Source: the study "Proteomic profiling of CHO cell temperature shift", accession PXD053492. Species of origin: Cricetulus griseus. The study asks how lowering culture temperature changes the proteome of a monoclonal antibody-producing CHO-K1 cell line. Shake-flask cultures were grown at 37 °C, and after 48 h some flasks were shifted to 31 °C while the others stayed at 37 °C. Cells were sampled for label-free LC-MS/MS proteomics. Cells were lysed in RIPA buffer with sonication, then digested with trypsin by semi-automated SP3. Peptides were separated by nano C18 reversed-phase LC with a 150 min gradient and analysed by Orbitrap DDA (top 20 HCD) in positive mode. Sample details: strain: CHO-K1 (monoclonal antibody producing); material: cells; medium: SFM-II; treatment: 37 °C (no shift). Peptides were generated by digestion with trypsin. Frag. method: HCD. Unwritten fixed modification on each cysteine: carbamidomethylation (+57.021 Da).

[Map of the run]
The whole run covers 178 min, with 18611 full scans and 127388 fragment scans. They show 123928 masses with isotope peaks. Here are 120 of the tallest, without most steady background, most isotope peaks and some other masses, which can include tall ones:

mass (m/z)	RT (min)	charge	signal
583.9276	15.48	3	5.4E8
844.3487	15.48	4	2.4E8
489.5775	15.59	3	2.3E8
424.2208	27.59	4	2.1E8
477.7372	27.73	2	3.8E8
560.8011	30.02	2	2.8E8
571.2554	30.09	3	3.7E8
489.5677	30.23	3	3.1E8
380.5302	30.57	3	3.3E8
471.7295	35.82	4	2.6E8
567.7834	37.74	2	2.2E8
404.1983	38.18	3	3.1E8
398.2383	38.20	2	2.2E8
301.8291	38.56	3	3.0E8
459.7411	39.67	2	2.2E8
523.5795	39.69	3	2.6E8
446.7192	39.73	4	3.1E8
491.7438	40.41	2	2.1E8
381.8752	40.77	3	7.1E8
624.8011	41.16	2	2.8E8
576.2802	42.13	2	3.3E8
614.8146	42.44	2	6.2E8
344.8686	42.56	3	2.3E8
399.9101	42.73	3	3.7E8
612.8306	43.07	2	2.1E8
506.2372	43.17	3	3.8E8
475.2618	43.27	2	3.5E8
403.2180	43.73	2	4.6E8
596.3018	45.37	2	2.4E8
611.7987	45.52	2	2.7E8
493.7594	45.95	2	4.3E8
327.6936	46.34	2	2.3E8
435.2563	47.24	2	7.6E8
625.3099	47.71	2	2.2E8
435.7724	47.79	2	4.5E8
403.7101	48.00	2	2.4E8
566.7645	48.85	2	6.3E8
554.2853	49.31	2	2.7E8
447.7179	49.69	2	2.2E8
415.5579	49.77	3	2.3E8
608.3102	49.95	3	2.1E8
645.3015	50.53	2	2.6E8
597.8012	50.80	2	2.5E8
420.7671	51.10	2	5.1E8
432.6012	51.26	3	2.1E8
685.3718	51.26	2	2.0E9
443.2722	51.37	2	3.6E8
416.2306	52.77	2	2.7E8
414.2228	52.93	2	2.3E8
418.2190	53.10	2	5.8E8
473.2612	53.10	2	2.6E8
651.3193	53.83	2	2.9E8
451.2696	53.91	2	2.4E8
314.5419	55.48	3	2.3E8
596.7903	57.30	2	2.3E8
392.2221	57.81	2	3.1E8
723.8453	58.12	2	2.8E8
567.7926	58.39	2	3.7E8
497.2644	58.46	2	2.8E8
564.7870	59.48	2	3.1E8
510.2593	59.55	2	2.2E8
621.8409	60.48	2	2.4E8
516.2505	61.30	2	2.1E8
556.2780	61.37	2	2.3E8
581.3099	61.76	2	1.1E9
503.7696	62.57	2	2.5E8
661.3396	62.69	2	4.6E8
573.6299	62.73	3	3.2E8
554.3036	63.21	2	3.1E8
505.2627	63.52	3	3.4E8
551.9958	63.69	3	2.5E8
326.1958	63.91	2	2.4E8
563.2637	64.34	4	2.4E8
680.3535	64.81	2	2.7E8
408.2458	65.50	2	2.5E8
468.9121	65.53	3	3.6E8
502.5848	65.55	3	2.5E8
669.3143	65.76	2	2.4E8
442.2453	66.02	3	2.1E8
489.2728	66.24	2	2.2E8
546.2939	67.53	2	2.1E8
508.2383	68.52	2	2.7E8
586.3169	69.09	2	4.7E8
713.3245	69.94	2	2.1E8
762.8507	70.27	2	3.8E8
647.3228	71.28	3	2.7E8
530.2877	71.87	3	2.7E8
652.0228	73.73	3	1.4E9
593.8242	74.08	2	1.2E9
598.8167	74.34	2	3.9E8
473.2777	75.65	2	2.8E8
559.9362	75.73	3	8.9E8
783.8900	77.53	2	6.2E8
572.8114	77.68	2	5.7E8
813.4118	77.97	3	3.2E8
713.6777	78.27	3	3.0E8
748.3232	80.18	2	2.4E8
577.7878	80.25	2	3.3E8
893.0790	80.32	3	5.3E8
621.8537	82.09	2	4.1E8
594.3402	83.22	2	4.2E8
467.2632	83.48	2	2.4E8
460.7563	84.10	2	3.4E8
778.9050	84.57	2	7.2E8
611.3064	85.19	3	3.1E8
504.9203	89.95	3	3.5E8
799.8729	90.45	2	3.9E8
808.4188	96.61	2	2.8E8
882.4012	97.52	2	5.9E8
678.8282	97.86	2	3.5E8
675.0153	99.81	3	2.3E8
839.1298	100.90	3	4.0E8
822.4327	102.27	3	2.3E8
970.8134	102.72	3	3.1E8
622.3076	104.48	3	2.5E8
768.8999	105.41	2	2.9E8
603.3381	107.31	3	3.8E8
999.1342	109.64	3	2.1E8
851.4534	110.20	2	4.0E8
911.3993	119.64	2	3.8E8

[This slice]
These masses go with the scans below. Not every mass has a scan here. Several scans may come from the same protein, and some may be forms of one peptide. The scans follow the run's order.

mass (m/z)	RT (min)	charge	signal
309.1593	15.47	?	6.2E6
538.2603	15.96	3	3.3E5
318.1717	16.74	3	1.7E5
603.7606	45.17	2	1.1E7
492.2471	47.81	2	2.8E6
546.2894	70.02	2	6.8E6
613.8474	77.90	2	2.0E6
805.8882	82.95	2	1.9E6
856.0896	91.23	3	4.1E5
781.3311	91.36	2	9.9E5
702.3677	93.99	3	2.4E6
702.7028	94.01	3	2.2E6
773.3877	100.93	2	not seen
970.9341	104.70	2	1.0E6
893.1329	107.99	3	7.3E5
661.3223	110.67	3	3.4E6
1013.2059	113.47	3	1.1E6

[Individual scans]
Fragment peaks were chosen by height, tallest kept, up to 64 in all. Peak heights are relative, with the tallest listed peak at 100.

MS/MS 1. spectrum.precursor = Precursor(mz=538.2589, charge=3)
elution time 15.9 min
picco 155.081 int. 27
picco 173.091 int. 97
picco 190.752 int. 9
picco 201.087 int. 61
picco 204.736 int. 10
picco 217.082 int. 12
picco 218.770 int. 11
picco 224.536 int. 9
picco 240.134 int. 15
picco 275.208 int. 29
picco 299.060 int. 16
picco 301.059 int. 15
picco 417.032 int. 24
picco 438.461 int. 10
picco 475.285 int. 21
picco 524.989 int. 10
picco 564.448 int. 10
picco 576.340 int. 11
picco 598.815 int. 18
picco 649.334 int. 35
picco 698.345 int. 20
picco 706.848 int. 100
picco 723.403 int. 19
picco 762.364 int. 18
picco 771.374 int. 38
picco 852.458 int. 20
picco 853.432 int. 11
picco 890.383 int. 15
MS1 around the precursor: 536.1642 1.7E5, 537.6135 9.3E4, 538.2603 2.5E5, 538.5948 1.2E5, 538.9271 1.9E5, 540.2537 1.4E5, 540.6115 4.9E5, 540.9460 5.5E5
Interpreted peaks:
275.208 → y2 +KK
475.285 → y4 +AE
576.340 → y5 +T
723.403 → y6 +F
852.458 → y7 +E
598.815 → y10^2+ +SEK
649.334 → y11^2+ +T
706.848 → y12^2+ +D
771.374 → y13^2+ +E
201.087 → b2 +AE
890.383 → b8
698.345 → y12-NH3^2+
762.364 → y13-H2O^2+
173.091 → a2
217.082 → internal DT
Proposed peptides:
- AEDTSEKEFTAEKK - very high, 99%
Protein: Nuclear pore complex protein Nup50 (Nup50, A0A3L7IAH2)

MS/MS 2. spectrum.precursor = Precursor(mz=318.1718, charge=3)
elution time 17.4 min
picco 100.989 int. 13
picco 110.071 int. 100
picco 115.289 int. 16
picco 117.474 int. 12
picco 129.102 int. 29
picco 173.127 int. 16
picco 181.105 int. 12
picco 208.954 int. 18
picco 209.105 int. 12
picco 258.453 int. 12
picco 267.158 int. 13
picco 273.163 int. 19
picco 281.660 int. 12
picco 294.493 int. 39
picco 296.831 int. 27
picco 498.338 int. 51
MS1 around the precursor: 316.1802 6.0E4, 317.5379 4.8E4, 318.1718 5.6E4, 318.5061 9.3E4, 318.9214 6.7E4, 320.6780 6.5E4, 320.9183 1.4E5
Interpreted peaks: none made
Proposed peptides: no peptide assigned

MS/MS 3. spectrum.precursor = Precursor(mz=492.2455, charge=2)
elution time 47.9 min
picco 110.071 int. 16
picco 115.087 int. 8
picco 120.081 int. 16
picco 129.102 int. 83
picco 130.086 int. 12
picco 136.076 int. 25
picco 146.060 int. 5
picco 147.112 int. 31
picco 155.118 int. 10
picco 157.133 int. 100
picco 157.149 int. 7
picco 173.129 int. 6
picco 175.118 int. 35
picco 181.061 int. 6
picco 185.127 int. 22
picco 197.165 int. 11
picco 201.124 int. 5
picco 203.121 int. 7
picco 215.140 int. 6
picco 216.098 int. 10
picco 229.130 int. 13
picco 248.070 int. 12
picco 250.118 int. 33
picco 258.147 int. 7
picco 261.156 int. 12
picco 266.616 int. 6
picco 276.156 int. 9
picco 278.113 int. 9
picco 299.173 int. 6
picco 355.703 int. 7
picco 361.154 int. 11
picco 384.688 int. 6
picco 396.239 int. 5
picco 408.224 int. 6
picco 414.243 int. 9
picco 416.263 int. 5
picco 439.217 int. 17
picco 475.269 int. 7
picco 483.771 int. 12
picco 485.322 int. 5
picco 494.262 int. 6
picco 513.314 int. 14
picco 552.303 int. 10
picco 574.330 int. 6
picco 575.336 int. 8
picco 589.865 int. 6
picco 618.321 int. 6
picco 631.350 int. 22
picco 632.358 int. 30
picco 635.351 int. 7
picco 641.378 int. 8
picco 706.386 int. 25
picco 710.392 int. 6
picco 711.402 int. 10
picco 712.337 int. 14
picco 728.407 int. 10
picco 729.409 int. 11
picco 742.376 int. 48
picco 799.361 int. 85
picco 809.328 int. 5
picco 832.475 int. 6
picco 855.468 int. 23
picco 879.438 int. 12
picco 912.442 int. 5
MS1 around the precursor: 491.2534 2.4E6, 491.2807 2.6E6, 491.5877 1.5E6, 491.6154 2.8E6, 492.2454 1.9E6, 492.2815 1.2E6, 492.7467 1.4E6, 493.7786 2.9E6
Interpreted peaks:
147.112 → y1 +K
276.156 → y2 +E
439.217 → y3 +Y
552.303 → y4 +L
712.337 → y5 +C
799.361 → y6 +S
912.442 → y7 +L
185.127 → b2 +AL
129.102 → y1-H2O
130.086 → y1-NH3
258.147 → y2-H2O
157.133 → a2
361.154 → internal LSC
136.076 → immonium Y
Proposed peptides:
- ALSCLYEK - very high, 99%
Protein: Kynurenine--oxoglutarate transaminase 3 (Kyat3, A0A9J7FAV6)
Probable co-eluting peptide: RVASVQSLGGTGALR/3 at m/z 491.28, with y1 175.118, b4 414.243, y4 416.263, b5 513.314, y6 574.330, y7 631.350, b7 728.407

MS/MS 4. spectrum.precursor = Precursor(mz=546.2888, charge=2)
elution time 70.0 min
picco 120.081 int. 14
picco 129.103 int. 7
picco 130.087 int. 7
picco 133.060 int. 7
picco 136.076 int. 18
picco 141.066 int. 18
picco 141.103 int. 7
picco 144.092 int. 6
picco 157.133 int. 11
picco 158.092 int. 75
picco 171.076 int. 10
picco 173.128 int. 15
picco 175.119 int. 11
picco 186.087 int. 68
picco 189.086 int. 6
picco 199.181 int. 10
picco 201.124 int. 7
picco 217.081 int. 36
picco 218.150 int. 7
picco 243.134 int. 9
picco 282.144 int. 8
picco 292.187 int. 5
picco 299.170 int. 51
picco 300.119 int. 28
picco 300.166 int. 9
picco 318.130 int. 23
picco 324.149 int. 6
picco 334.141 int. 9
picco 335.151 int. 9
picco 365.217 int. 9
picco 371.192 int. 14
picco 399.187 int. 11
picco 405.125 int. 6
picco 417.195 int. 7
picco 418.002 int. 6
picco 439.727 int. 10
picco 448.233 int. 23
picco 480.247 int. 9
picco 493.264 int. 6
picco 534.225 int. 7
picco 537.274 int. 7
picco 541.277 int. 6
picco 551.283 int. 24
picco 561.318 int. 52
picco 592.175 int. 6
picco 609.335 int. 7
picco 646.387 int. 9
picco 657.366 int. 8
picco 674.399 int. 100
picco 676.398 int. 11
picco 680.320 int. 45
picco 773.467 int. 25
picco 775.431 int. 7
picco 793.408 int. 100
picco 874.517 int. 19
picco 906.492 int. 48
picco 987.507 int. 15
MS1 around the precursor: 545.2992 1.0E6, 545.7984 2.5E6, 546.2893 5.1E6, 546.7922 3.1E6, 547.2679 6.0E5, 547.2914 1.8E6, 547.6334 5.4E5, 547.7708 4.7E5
Interpreted peaks:
218.150 → y2 +AK
365.217 → y3 +F
480.247 → y4 +D
551.283 → y5 +A
680.320 → y6 +E
793.408 → y7 +L
906.492 → y8 +I
186.087 → b2 +NA
299.170 → b3 +I
129.103 → y1-H2O
130.087 → y1-NH3
201.124 → y2-NH3
282.144 → b3-NH3
158.092 → a2
243.134 → internal LE
334.141 → internal ADF
120.081 → immonium F
Proposed peptides:
- NAILEADFAK - very high, 99%
Protein: Proteasome subunit beta (Psmb7, G3I9D3)
Probable co-eluting peptide: TDTVIILCR/2 at m/z 545.80, with y1 175.119, b2 217.081, b3 318.130, y2 335.151, b4 417.195, y3 448.233, y4 561.318, y5 674.399, y6 773.467, y7 874.517

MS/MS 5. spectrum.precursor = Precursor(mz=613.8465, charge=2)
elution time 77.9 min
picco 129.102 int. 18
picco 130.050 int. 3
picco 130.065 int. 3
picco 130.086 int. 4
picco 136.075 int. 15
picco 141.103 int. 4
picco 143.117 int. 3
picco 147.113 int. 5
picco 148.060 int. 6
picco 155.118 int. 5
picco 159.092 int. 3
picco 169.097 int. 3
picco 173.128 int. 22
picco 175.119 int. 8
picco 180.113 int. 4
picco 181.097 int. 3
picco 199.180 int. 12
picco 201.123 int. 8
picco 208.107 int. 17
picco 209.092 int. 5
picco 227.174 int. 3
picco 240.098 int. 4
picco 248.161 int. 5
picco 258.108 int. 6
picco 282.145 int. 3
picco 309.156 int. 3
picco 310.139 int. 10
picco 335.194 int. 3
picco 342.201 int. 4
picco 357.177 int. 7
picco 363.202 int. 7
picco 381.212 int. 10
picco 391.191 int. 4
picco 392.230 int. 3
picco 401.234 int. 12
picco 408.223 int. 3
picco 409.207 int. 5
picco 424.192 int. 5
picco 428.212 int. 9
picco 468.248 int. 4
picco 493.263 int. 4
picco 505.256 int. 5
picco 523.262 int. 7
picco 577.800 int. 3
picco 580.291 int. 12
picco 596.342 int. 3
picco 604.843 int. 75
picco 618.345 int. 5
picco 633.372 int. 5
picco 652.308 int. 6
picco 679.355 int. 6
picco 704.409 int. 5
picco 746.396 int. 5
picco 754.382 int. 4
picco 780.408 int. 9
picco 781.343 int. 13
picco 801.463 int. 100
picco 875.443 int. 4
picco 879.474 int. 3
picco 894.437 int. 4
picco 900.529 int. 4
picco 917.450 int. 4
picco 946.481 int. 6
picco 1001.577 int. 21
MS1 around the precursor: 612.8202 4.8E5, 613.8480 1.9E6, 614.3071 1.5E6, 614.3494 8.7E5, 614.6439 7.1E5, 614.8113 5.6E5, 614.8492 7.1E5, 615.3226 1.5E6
Interpreted peaks:
175.119 → y1 +R
633.372 → y5
704.409 → y6 +A
801.463 → y7 +P
401.234 → y7^2+
900.529 → y8 +V
1001.577 → y9 +T
392.230 → y7-H2O^2+
208.107 → b2-H2O
209.092 → b2-NH3
309.156 → b3-H2O
310.139 → b3-NH3
408.223 → b4-H2O
409.207 → b4-NH3
604.843 → precursor-H2O^2+
141.103 → internal PA-CO
169.097 → internal PA
173.128 → internal TV-CO
199.180 → internal LI-CO
201.123 → internal TV
227.174 → internal LI
Proposed peptides:
- QPTVPATMLIR - very high, 99%
Protein: Nuclear pore complex protein Nup50 (Nup50, A0A3L7IAH2)
Probable co-eluting peptide: HSQAVEELAEQLEQTK/3 at m/z 613.97, with y1 147.113, y2 248.161, b4 424.192, y4 505.256, b5 523.262, y5 618.345, y6 746.396, b7 781.343, y7 875.443, y8 946.481

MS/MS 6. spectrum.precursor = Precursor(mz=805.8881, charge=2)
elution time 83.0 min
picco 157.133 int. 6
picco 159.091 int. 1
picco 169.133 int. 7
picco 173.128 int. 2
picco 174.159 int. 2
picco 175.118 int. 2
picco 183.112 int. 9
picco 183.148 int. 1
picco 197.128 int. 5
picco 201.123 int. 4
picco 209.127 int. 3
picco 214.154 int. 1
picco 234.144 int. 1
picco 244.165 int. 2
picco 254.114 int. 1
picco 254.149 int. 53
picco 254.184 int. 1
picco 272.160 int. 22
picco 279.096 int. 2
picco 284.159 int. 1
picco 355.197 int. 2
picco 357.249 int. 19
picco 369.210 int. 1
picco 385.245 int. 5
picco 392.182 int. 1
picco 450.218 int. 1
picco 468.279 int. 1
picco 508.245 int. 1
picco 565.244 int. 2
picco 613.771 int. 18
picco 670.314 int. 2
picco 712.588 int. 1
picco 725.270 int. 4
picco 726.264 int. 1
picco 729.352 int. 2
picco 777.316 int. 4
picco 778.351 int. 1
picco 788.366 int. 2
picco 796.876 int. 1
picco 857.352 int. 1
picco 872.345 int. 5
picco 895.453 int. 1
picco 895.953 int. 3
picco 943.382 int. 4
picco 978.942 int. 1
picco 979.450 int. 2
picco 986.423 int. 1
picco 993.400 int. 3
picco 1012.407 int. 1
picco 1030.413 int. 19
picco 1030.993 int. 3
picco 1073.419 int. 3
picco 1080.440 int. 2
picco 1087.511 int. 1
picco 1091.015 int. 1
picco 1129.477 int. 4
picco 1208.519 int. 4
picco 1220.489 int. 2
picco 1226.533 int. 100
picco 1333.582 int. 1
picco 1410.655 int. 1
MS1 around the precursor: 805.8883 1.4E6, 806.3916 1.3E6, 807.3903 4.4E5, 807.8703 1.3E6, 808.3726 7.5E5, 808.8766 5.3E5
Interpreted peaks:
234.144 → y2 +SK
450.218 → y4 +SE
565.244 → y5 +D
725.270 → y6 +C
872.345 → y7 +F
943.382 → y8 +A
1030.413 → y9 +S
1129.477 → y10 +V
1226.533 → y11 +P
613.771 → y11^2+
670.314 → y12^2+ +I
1410.655 → y13 +A
201.123 → b2 +LS
272.160 → b3 +A
385.245 → b4 +I
1012.407 → y9-H2O
1208.519 → y11-H2O
183.112 → b2-H2O
254.149 → b3-H2O
173.128 → a2
244.165 → a3
357.249 → a4
796.876 → precursor-H2O^2+
169.133 → internal PV-CO
197.128 → internal PV
284.159 → internal PVS
355.197 → internal PVSA
369.210 → internal SAIP
Proposed peptides:
- LSAIPVSAFCDSESK - very high, 99%
Protein: a variant or close relative of Kynurenine--oxoglutarate transaminase 3 (Kyat3, A0A9J7FAV6)

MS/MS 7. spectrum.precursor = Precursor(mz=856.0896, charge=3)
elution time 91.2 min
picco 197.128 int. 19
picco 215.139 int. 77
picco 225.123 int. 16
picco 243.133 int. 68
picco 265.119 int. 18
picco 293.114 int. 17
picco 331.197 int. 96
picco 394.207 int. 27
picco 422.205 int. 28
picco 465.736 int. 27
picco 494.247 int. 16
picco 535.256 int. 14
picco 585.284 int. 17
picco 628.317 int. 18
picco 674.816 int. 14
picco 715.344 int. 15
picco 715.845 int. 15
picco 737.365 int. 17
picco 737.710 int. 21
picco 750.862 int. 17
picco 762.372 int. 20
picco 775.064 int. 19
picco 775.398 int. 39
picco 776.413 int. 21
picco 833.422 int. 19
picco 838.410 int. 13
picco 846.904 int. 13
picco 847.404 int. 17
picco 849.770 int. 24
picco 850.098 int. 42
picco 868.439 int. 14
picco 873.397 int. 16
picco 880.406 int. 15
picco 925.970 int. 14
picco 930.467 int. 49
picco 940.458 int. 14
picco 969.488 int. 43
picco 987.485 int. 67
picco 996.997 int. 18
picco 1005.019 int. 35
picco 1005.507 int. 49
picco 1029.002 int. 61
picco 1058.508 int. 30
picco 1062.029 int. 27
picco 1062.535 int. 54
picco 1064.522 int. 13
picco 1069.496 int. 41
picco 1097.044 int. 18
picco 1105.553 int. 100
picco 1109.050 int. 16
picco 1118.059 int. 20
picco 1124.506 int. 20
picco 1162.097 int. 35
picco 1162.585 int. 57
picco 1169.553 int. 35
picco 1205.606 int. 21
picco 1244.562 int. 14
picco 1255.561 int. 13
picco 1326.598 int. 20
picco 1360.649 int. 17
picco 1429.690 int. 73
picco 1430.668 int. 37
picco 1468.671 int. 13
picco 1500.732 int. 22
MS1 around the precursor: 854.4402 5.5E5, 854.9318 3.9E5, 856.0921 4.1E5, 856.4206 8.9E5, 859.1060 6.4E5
Interpreted peaks:
1169.553 → y10
585.284 → y10^2+
1429.690 → y12 +PY
715.344 → y12^2+
1500.732 → y13 +A
750.862 → y13^2+
880.406 → y15^2+ +CV
1029.002 → y18^2+ +PSI
1064.522 → y19^2+ +A
1162.585 → y21^2+ +PV
1105.553 → y20-NH3^2+
422.205 → b5-NH3
850.098 → precursor-H2O^3+
715.845 → y12^2+ isotope
Proposed peptides:
- QGGPVAPSICVAPYPSAHSLESWR - high, 90%
Protein: General transcription factor IIH subunit 4 (H671_1g3175, A0A061IKW4)
Probable co-eluting peptide: QYLVFHDGDSVVFAGPAGNSVETR/3 at m/z 855.75, with y7 762.372, y9 930.467, y10 987.485, b12 1360.649

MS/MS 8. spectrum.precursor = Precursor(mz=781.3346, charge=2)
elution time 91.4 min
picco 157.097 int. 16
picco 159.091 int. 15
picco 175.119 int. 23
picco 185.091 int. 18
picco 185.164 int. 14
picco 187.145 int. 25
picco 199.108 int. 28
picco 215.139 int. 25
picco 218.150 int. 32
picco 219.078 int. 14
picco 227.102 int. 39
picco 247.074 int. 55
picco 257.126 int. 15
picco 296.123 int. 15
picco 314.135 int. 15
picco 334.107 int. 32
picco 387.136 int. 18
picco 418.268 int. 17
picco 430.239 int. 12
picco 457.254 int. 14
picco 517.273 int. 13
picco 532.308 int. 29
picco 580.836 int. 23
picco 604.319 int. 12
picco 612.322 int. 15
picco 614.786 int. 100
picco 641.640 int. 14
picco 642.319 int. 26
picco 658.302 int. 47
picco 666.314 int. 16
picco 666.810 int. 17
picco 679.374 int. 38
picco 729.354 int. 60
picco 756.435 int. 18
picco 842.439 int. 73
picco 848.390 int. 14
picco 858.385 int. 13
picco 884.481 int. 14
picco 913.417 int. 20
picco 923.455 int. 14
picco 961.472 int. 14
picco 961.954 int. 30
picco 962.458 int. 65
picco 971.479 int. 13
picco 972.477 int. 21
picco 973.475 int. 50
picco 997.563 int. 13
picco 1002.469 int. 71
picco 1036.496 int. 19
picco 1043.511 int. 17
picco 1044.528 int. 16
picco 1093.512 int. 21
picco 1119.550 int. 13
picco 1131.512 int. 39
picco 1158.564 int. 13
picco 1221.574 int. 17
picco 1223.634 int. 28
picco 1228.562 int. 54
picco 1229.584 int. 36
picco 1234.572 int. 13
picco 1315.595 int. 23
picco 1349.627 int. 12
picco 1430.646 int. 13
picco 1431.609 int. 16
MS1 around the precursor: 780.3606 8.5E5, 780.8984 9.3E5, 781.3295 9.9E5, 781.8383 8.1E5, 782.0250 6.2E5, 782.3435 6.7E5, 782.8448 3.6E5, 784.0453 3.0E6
Interpreted peaks:
218.150 → y2 +AK
418.268 → y4 +SL
532.308 → y5 +N
679.374 → y6 +F
842.439 → y7 +Y
1002.469 → y8 +C
1131.512 → y9 +E
1228.562 → y10 +P
614.786 → y10^2+
1315.595 → y11 +S
658.302 → y11^2+
247.074 → b2 +MD
334.107 → b3 +S
219.078 → a2
296.123 → internal SPE-H2O
314.135 → internal SPE
387.136 → internal PEC
Proposed peptides:
- MDSPECYFNSLAK - very high, 99%
Protein: Kynurenine--oxoglutarate transaminase 3 (Kyat3, A0A9J7FAV6)

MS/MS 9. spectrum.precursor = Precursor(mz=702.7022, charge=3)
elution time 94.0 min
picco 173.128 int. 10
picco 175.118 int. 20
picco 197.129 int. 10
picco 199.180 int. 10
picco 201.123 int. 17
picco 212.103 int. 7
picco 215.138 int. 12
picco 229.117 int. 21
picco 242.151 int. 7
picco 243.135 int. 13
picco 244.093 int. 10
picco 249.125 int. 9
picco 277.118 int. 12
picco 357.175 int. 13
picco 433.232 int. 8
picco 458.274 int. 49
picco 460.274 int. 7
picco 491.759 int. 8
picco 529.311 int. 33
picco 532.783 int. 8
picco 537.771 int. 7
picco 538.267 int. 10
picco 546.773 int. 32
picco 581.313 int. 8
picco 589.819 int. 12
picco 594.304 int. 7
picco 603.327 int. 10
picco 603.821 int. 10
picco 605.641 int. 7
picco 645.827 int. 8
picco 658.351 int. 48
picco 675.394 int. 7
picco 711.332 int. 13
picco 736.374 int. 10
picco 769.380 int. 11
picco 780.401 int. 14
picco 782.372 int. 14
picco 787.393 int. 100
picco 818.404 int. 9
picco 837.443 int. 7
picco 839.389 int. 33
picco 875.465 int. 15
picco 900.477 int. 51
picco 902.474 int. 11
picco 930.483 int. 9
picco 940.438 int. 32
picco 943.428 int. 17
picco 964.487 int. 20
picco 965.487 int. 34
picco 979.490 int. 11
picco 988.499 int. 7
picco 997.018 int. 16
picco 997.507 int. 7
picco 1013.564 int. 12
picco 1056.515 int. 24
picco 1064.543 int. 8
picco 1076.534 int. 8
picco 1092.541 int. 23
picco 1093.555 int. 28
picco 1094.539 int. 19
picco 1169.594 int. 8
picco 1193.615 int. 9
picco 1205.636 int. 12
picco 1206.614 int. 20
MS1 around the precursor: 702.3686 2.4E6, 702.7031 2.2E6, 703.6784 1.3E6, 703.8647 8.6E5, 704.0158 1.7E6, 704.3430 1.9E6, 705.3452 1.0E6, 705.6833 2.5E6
Interpreted peaks:
175.118 → y1 +R
458.274 → y4 +PSV
529.311 → y5 +A
658.351 → y6 +E
787.393 → y7 +E
900.477 → y8 +I
1013.564 → y9 +L
229.117 → b2 +LD
357.175 → b3 +Q
964.487 → b9
1092.541 → b10 +Q
546.773 → b10^2+
1205.636 → b11 +L
603.327 → b11^2+
769.380 → y7-H2O
930.483 → y17-NH3^2+
818.404 → b8-H2O
537.771 → b10-H2O^2+
538.267 → b10-NH3^2+
594.304 → b11-H2O^2+
780.401 → b14-NH3^2+
201.123 → a2
1064.543 → a10
215.138 → internal IE-CO
242.151 → internal LQ
243.135 → internal IE
244.093 → internal DQ
965.487 → b9 isotope
Proposed peptides:
- LDQAASHLQQLIEEAPSVR isolated at M+1 - high, 90%
Protein: General transcription factor IIH subunit 4 (H671_1g3175, A0A061IKW4)

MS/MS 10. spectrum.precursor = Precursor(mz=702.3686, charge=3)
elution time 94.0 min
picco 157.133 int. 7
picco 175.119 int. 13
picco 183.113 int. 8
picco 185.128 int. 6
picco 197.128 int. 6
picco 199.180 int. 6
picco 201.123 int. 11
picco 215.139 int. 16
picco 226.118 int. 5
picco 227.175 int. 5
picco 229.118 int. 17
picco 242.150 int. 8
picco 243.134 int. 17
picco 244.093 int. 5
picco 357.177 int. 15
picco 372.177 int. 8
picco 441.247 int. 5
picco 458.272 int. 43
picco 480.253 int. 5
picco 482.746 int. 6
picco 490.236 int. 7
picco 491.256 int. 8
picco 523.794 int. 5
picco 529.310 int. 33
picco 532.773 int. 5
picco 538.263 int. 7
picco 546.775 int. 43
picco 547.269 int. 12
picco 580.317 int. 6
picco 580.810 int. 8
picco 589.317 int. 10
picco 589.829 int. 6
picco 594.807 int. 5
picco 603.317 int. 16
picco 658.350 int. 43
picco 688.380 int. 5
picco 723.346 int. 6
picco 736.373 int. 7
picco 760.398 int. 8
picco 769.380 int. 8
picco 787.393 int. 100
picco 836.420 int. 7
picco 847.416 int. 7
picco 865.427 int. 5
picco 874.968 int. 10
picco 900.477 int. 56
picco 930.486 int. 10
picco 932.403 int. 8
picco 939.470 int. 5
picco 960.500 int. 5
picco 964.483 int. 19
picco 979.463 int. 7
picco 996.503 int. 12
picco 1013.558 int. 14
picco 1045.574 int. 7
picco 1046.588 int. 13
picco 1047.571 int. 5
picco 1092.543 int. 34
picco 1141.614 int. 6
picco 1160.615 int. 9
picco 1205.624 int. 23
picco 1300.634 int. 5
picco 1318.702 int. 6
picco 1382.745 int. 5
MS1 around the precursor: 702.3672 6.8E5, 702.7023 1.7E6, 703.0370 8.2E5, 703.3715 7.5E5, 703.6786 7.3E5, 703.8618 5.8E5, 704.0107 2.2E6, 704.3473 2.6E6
Interpreted peaks:
175.119 → y1 +R
458.272 → y4 +PSV
529.310 → y5 +A
658.350 → y6 +E
787.393 → y7 +E
900.477 → y8 +I
1013.558 → y9 +L
1141.614 → y10 +Q
874.968 → y16^2+
996.503 → y18^2+ +DQ
229.118 → b2 +LD
357.177 → b3 +Q
723.346 → b7
836.420 → b8 +L
964.483 → b9 +Q
482.746 → b9^2+
1092.543 → b10 +Q
546.775 → b10^2+
1205.624 → b11 +L
603.317 → b11^2+
1318.702 → b12 +I
441.247 → y4-NH3
769.380 → y7-H2O
930.486 → y17-NH3^2+
538.263 → b10-NH3^2+
594.807 → b11-NH3^2+
201.123 → a2
199.180 → internal LI-CO
215.139 → internal IE-CO
227.175 → internal LI
242.150 → internal LQ
243.134 → internal IE
244.093 → internal DQ
372.177 → internal IEE
Proposed peptides:
- LDQAASHLQQLIEEAPSVR - very high, 99%
Protein: General transcription factor IIH subunit 4 (H671_1g3175, A0A061IKW4)

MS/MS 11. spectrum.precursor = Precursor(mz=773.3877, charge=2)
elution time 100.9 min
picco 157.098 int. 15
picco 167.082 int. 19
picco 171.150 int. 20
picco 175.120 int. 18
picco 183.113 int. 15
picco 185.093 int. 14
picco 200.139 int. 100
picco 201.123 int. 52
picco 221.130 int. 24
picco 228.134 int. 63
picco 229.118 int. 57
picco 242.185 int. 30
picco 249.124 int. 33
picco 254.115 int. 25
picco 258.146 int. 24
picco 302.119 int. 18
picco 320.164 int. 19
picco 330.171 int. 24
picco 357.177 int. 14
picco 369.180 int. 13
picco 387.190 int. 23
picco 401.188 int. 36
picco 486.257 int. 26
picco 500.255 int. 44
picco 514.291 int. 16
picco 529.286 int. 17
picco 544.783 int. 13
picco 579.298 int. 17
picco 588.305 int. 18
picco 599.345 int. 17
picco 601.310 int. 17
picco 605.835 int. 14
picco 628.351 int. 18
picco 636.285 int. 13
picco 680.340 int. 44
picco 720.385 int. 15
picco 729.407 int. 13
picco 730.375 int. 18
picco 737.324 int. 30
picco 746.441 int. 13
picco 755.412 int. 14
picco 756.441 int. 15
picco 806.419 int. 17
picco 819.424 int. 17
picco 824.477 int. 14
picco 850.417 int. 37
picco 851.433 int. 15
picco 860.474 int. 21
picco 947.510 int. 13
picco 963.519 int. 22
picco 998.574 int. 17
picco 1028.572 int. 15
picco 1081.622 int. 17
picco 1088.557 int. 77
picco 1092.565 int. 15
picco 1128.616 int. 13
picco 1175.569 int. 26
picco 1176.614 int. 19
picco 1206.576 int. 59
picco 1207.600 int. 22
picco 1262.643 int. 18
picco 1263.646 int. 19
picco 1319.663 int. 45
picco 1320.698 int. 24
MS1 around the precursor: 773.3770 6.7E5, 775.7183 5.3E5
Interpreted peaks:
175.120 → y1 +R
860.474 → y7
1088.557 → y9 +PM
544.783 → y9^2+
1175.569 → y10 +S
588.305 → y10^2+
1262.643 → y11 +S
680.340 → y12^2+ +P
579.298 → y10-H2O^2+
1263.646 → y11 isotope
Proposed peptides:
- VSPSSPMDAWILSR - high, 90%
Protein: General transcription factor IIH subunit 4 (H671_1g3175, A0A061IKW4)

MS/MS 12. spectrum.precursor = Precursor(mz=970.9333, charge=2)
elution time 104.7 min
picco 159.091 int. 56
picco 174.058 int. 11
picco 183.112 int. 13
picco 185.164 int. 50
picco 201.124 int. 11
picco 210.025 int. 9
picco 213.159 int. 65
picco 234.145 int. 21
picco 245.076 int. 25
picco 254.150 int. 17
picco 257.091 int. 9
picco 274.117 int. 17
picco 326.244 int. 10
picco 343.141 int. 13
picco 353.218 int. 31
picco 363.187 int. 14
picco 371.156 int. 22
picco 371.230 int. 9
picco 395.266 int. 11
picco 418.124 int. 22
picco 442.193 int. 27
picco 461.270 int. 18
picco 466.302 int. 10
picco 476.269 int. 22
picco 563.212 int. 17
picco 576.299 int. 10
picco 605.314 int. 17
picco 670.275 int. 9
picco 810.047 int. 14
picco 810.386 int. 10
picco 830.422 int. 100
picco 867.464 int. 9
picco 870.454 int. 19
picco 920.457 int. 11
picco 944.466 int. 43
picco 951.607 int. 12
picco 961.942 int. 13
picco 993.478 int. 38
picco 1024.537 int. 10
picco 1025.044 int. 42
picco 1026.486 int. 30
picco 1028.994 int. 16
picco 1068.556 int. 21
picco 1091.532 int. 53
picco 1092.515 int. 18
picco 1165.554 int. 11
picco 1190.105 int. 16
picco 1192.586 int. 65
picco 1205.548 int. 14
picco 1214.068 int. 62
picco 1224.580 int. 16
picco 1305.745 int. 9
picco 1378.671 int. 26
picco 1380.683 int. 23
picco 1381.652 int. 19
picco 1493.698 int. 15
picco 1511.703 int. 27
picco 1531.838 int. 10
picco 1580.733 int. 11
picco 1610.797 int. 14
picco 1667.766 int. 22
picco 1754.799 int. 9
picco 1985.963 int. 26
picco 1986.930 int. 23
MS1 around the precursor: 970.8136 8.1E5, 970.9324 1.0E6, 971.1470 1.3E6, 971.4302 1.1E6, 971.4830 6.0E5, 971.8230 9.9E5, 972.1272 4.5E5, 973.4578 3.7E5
Interpreted peaks:
234.145 → y2 +SK
363.187 → y3 +E
476.269 → y4 +L
605.314 → y5 +E
830.422 → y7 +PQ
944.466 → y8 +N
1091.532 → y9 +F
1192.586 → y10 +T
1378.671 → y11 +W
1493.698 → y12 +D
1580.733 → y13 +S
1667.766 → y14 +S
1754.799 → y15 +S
274.117 → b2 +WS
563.212 → b5 +SSD
343.141 → b3-H2O
961.942 → precursor-H2O^2+
159.091 → immonium W
Proposed peptides:
- WSSSDWTFNPQELESK - very high, 99%
Protein: Kynurenine--oxoglutarate transaminase 3 (Kyat3, A0A9J7FAV6)
Probable co-eluting peptide: VIISAPSADAPMFVMGVNQDKYDNSLK/3 at m/z 970.81, with b2 213.159, b3 326.244, y4 461.270, y5 576.299, y10 1224.580, y12 1380.683

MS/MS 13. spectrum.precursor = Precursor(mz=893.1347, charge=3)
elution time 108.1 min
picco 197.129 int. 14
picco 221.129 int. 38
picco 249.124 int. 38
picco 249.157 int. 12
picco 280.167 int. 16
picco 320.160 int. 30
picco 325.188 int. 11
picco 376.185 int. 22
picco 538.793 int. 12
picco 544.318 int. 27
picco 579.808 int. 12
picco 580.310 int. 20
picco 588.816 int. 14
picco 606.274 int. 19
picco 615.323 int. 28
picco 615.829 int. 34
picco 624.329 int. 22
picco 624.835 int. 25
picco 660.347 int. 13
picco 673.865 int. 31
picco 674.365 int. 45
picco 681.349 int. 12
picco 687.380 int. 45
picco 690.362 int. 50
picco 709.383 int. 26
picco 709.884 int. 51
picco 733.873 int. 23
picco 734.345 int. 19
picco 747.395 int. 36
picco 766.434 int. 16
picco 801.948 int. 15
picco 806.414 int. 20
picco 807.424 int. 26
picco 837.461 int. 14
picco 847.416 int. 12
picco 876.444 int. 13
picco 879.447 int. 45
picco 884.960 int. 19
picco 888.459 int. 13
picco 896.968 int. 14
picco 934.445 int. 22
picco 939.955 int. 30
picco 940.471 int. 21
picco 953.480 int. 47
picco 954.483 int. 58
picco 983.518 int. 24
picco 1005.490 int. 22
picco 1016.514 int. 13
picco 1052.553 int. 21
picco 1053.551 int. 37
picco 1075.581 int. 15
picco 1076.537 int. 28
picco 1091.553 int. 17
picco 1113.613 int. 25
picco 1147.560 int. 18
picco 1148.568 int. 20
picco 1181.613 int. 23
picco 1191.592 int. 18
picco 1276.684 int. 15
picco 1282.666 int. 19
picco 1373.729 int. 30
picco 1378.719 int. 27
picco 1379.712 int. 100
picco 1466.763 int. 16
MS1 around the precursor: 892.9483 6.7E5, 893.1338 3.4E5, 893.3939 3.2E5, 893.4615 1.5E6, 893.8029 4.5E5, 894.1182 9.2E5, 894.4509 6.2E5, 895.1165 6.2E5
Interpreted peaks:
376.185 → y3 +KDN
606.274 → y5 +TE
734.345 → y6 +Q
847.416 → y7 +L
934.445 → y8 +S
1005.490 → y9 +A
1076.537 → y10 +A
1147.560 → y11 +A
879.447 → b8
1075.581 → b10 +PV
588.816 → b11^2+ +T
624.329 → b12^2+ +A
673.865 → b13^2+ +V
709.383 → b14^2+ +A
579.808 → b11-H2O^2+
580.310 → b11-NH3^2+
615.323 → b12-H2O^2+
615.829 → b12-NH3^2+
325.188 → internal QPV
624.835 → b12^2+ isotope
674.365 → b13^2+ isotope
1148.568 → y11 isotope
Proposed peptides:
- MQLHGIAQPVTAVALAAASLQTEKDN - very high, 99%
Protein: GA-binding protein alpha chain (I79_011929, G3HMG5)

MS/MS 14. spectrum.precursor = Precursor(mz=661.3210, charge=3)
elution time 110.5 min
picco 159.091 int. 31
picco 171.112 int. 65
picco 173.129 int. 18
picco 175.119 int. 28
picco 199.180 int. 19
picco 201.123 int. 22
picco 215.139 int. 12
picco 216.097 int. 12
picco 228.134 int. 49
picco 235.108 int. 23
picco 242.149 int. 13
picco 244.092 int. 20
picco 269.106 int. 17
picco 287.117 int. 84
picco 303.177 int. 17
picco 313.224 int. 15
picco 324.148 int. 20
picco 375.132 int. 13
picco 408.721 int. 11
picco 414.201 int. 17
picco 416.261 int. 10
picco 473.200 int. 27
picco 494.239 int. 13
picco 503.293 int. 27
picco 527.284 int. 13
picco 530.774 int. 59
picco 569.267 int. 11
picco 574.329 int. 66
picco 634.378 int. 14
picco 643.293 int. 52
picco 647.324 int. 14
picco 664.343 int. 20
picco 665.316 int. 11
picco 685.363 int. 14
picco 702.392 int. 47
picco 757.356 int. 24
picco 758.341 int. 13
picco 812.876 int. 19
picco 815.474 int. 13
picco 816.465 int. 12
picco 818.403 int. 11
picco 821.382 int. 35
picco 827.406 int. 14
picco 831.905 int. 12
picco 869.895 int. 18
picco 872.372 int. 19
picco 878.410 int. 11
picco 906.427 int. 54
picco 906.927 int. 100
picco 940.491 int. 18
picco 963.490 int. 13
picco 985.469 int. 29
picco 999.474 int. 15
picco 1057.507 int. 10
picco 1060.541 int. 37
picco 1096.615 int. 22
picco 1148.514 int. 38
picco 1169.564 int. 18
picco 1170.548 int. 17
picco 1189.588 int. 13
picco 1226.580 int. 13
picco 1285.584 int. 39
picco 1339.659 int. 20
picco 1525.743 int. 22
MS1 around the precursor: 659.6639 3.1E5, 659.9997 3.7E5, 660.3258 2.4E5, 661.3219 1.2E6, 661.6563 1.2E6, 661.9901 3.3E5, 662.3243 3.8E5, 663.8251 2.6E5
Interpreted peaks:
287.117 → y2 +HM
473.200 → y3 +W
643.293 → y5 +GL
758.341 → y6 +D
872.372 → y7 +N
985.469 → y8 +L
1148.514 → y9 +Y
1285.584 → y10 +H
821.382 → y13^2+ +ENI
906.427 → y15^2+ +GI
171.112 → b2 +GI
228.134 → b3 +G
1339.659 → b12
269.106 → y2-H2O
812.876 → y13-NH3^2+
408.721 → b8-H2O^2+
414.201 → internal GIEN
494.239 → internal ENIH
159.091 → immonium W
906.927 → y15^2+ isotope
Proposed peptides:
- GIGIENIHYLNDGLWHM - very high, 99%
Protein: Malignant T-cell-amplified sequence (Mcts1, A0A3L7H1Q9)

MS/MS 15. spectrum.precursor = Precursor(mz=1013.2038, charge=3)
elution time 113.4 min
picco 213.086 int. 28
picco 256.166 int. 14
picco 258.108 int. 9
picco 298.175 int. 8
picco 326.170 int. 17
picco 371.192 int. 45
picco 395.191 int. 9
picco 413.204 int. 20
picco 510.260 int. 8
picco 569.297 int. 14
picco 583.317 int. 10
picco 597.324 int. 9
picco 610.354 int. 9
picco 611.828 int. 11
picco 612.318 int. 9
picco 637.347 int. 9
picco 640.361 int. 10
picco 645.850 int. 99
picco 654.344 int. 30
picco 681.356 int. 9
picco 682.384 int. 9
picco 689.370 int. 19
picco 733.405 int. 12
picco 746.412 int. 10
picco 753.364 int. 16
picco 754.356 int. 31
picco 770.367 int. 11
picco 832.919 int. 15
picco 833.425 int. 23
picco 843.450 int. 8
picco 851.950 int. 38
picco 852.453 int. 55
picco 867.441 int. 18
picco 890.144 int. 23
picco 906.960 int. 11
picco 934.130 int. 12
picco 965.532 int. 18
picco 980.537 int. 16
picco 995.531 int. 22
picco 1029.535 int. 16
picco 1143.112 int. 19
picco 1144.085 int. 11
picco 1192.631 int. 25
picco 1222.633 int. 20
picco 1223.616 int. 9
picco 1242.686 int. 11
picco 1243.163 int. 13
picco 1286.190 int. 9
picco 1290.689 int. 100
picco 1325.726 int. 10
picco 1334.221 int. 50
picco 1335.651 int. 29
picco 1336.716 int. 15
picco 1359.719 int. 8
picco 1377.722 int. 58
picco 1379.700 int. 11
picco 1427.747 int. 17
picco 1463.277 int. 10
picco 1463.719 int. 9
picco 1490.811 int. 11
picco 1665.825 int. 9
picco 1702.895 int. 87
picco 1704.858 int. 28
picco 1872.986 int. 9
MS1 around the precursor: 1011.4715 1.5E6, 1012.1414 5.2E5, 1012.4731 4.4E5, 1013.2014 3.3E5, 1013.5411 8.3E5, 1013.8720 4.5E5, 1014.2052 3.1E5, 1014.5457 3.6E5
Interpreted peaks:
733.405 → y6
995.531 → y8 +YV
597.324 → y10^2+ +PT
1290.689 → y11 +P
645.850 → y11^2+
1377.722 → y12 +S
689.370 → y12^2+
1490.811 → y13 +I
1702.895 → y15 +PD
851.950 → y15^2+
1872.986 → y17 +GL
1029.535 → y19^2+ +GQ
1143.112 → y21^2+ +NL
1192.631 → y22^2+ +V
1334.221 → y25^2+ +PSV
256.166 → b3 +LAA
371.192 → b4 +D
654.344 → b7 +PSV
867.441 → b9 +VN
980.537 → b10 +L
1222.633 → b13 +GQG
637.347 → y11-NH3^2+
1359.719 → y12-H2O
843.450 → y15-NH3^2+
1325.726 → y25-NH3^2+
213.086 → internal DP
258.108 → internal AAD
298.175 → internal ISP
326.170 → internal LPD
413.204 → internal PDIS
610.354 → internal PSVVNL
852.453 → y15^2+ isotope
Proposed peptides:
- LAADPSVVNLGQGLPDISPPTYVKEELSK - very high, 99%
Protein: Kynurenine--oxoglutarate transaminase 3 (Kyat3, A0A9J7FAV6)

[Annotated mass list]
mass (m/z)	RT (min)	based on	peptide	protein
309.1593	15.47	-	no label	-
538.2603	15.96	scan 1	AEDTSEKEFTAEKK	Nup50
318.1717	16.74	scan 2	no label	-
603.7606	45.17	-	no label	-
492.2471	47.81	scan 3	ALSCLYEK	Kyat3
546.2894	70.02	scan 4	NAILEADFAK	Psmb7
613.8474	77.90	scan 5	QPTVPATMLIR	Nup50
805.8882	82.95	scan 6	LSAIPVSAFCDSESK	a variant or close relative of Kyat3
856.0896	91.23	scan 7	QGGPVAPSICVAPYPSAHSLESWR	General transcription factor IIH subunit 4 (A0A061IKW4)
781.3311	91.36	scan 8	MDSPECYFNSLAK	Kyat3
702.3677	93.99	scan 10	LDQAASHLQQLIEEAPSVR	General transcription factor IIH subunit 4 (A0A061IKW4)
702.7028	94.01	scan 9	LDQAASHLQQLIEEAPSVR isolated at M+1	General transcription factor IIH subunit 4 (A0A061IKW4)
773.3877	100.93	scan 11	VSPSSPMDAWILSR	General transcription factor IIH subunit 4 (A0A061IKW4)
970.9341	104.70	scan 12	WSSSDWTFNPQELESK	Kyat3
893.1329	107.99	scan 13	MQLHGIAQPVTAVALAAASLQTEKDN	GA-binding protein alpha chain (G3HMG5)
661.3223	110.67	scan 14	GIGIENIHYLNDGLWHM	Mcts1
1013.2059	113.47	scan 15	LAADPSVVNLGQGLPDISPPTYVKEELSK	Kyat3

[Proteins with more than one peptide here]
- Scans 1 and 5: 2 peptides of Nuclear pore complex protein Nup50 (Nup50, A0A3L7IAH2). These scans cover residues 245-258 and 439-449 of its 469 residues.
- Scans 3, 6, 8, 12 and 15: 5 peptides of Kynurenine--oxoglutarate transaminase 3 (Kyat3, A0A9J7FAV6) or of its close relatives.
- Scans 7, 9, 10 and 11: 3 peptides of General transcription factor IIH subunit 4 (H671_1g3175, A0A061IKW4). These scans cover residues 1174-1187, 1274-1297 and 1441-1459 of its 1461 residues.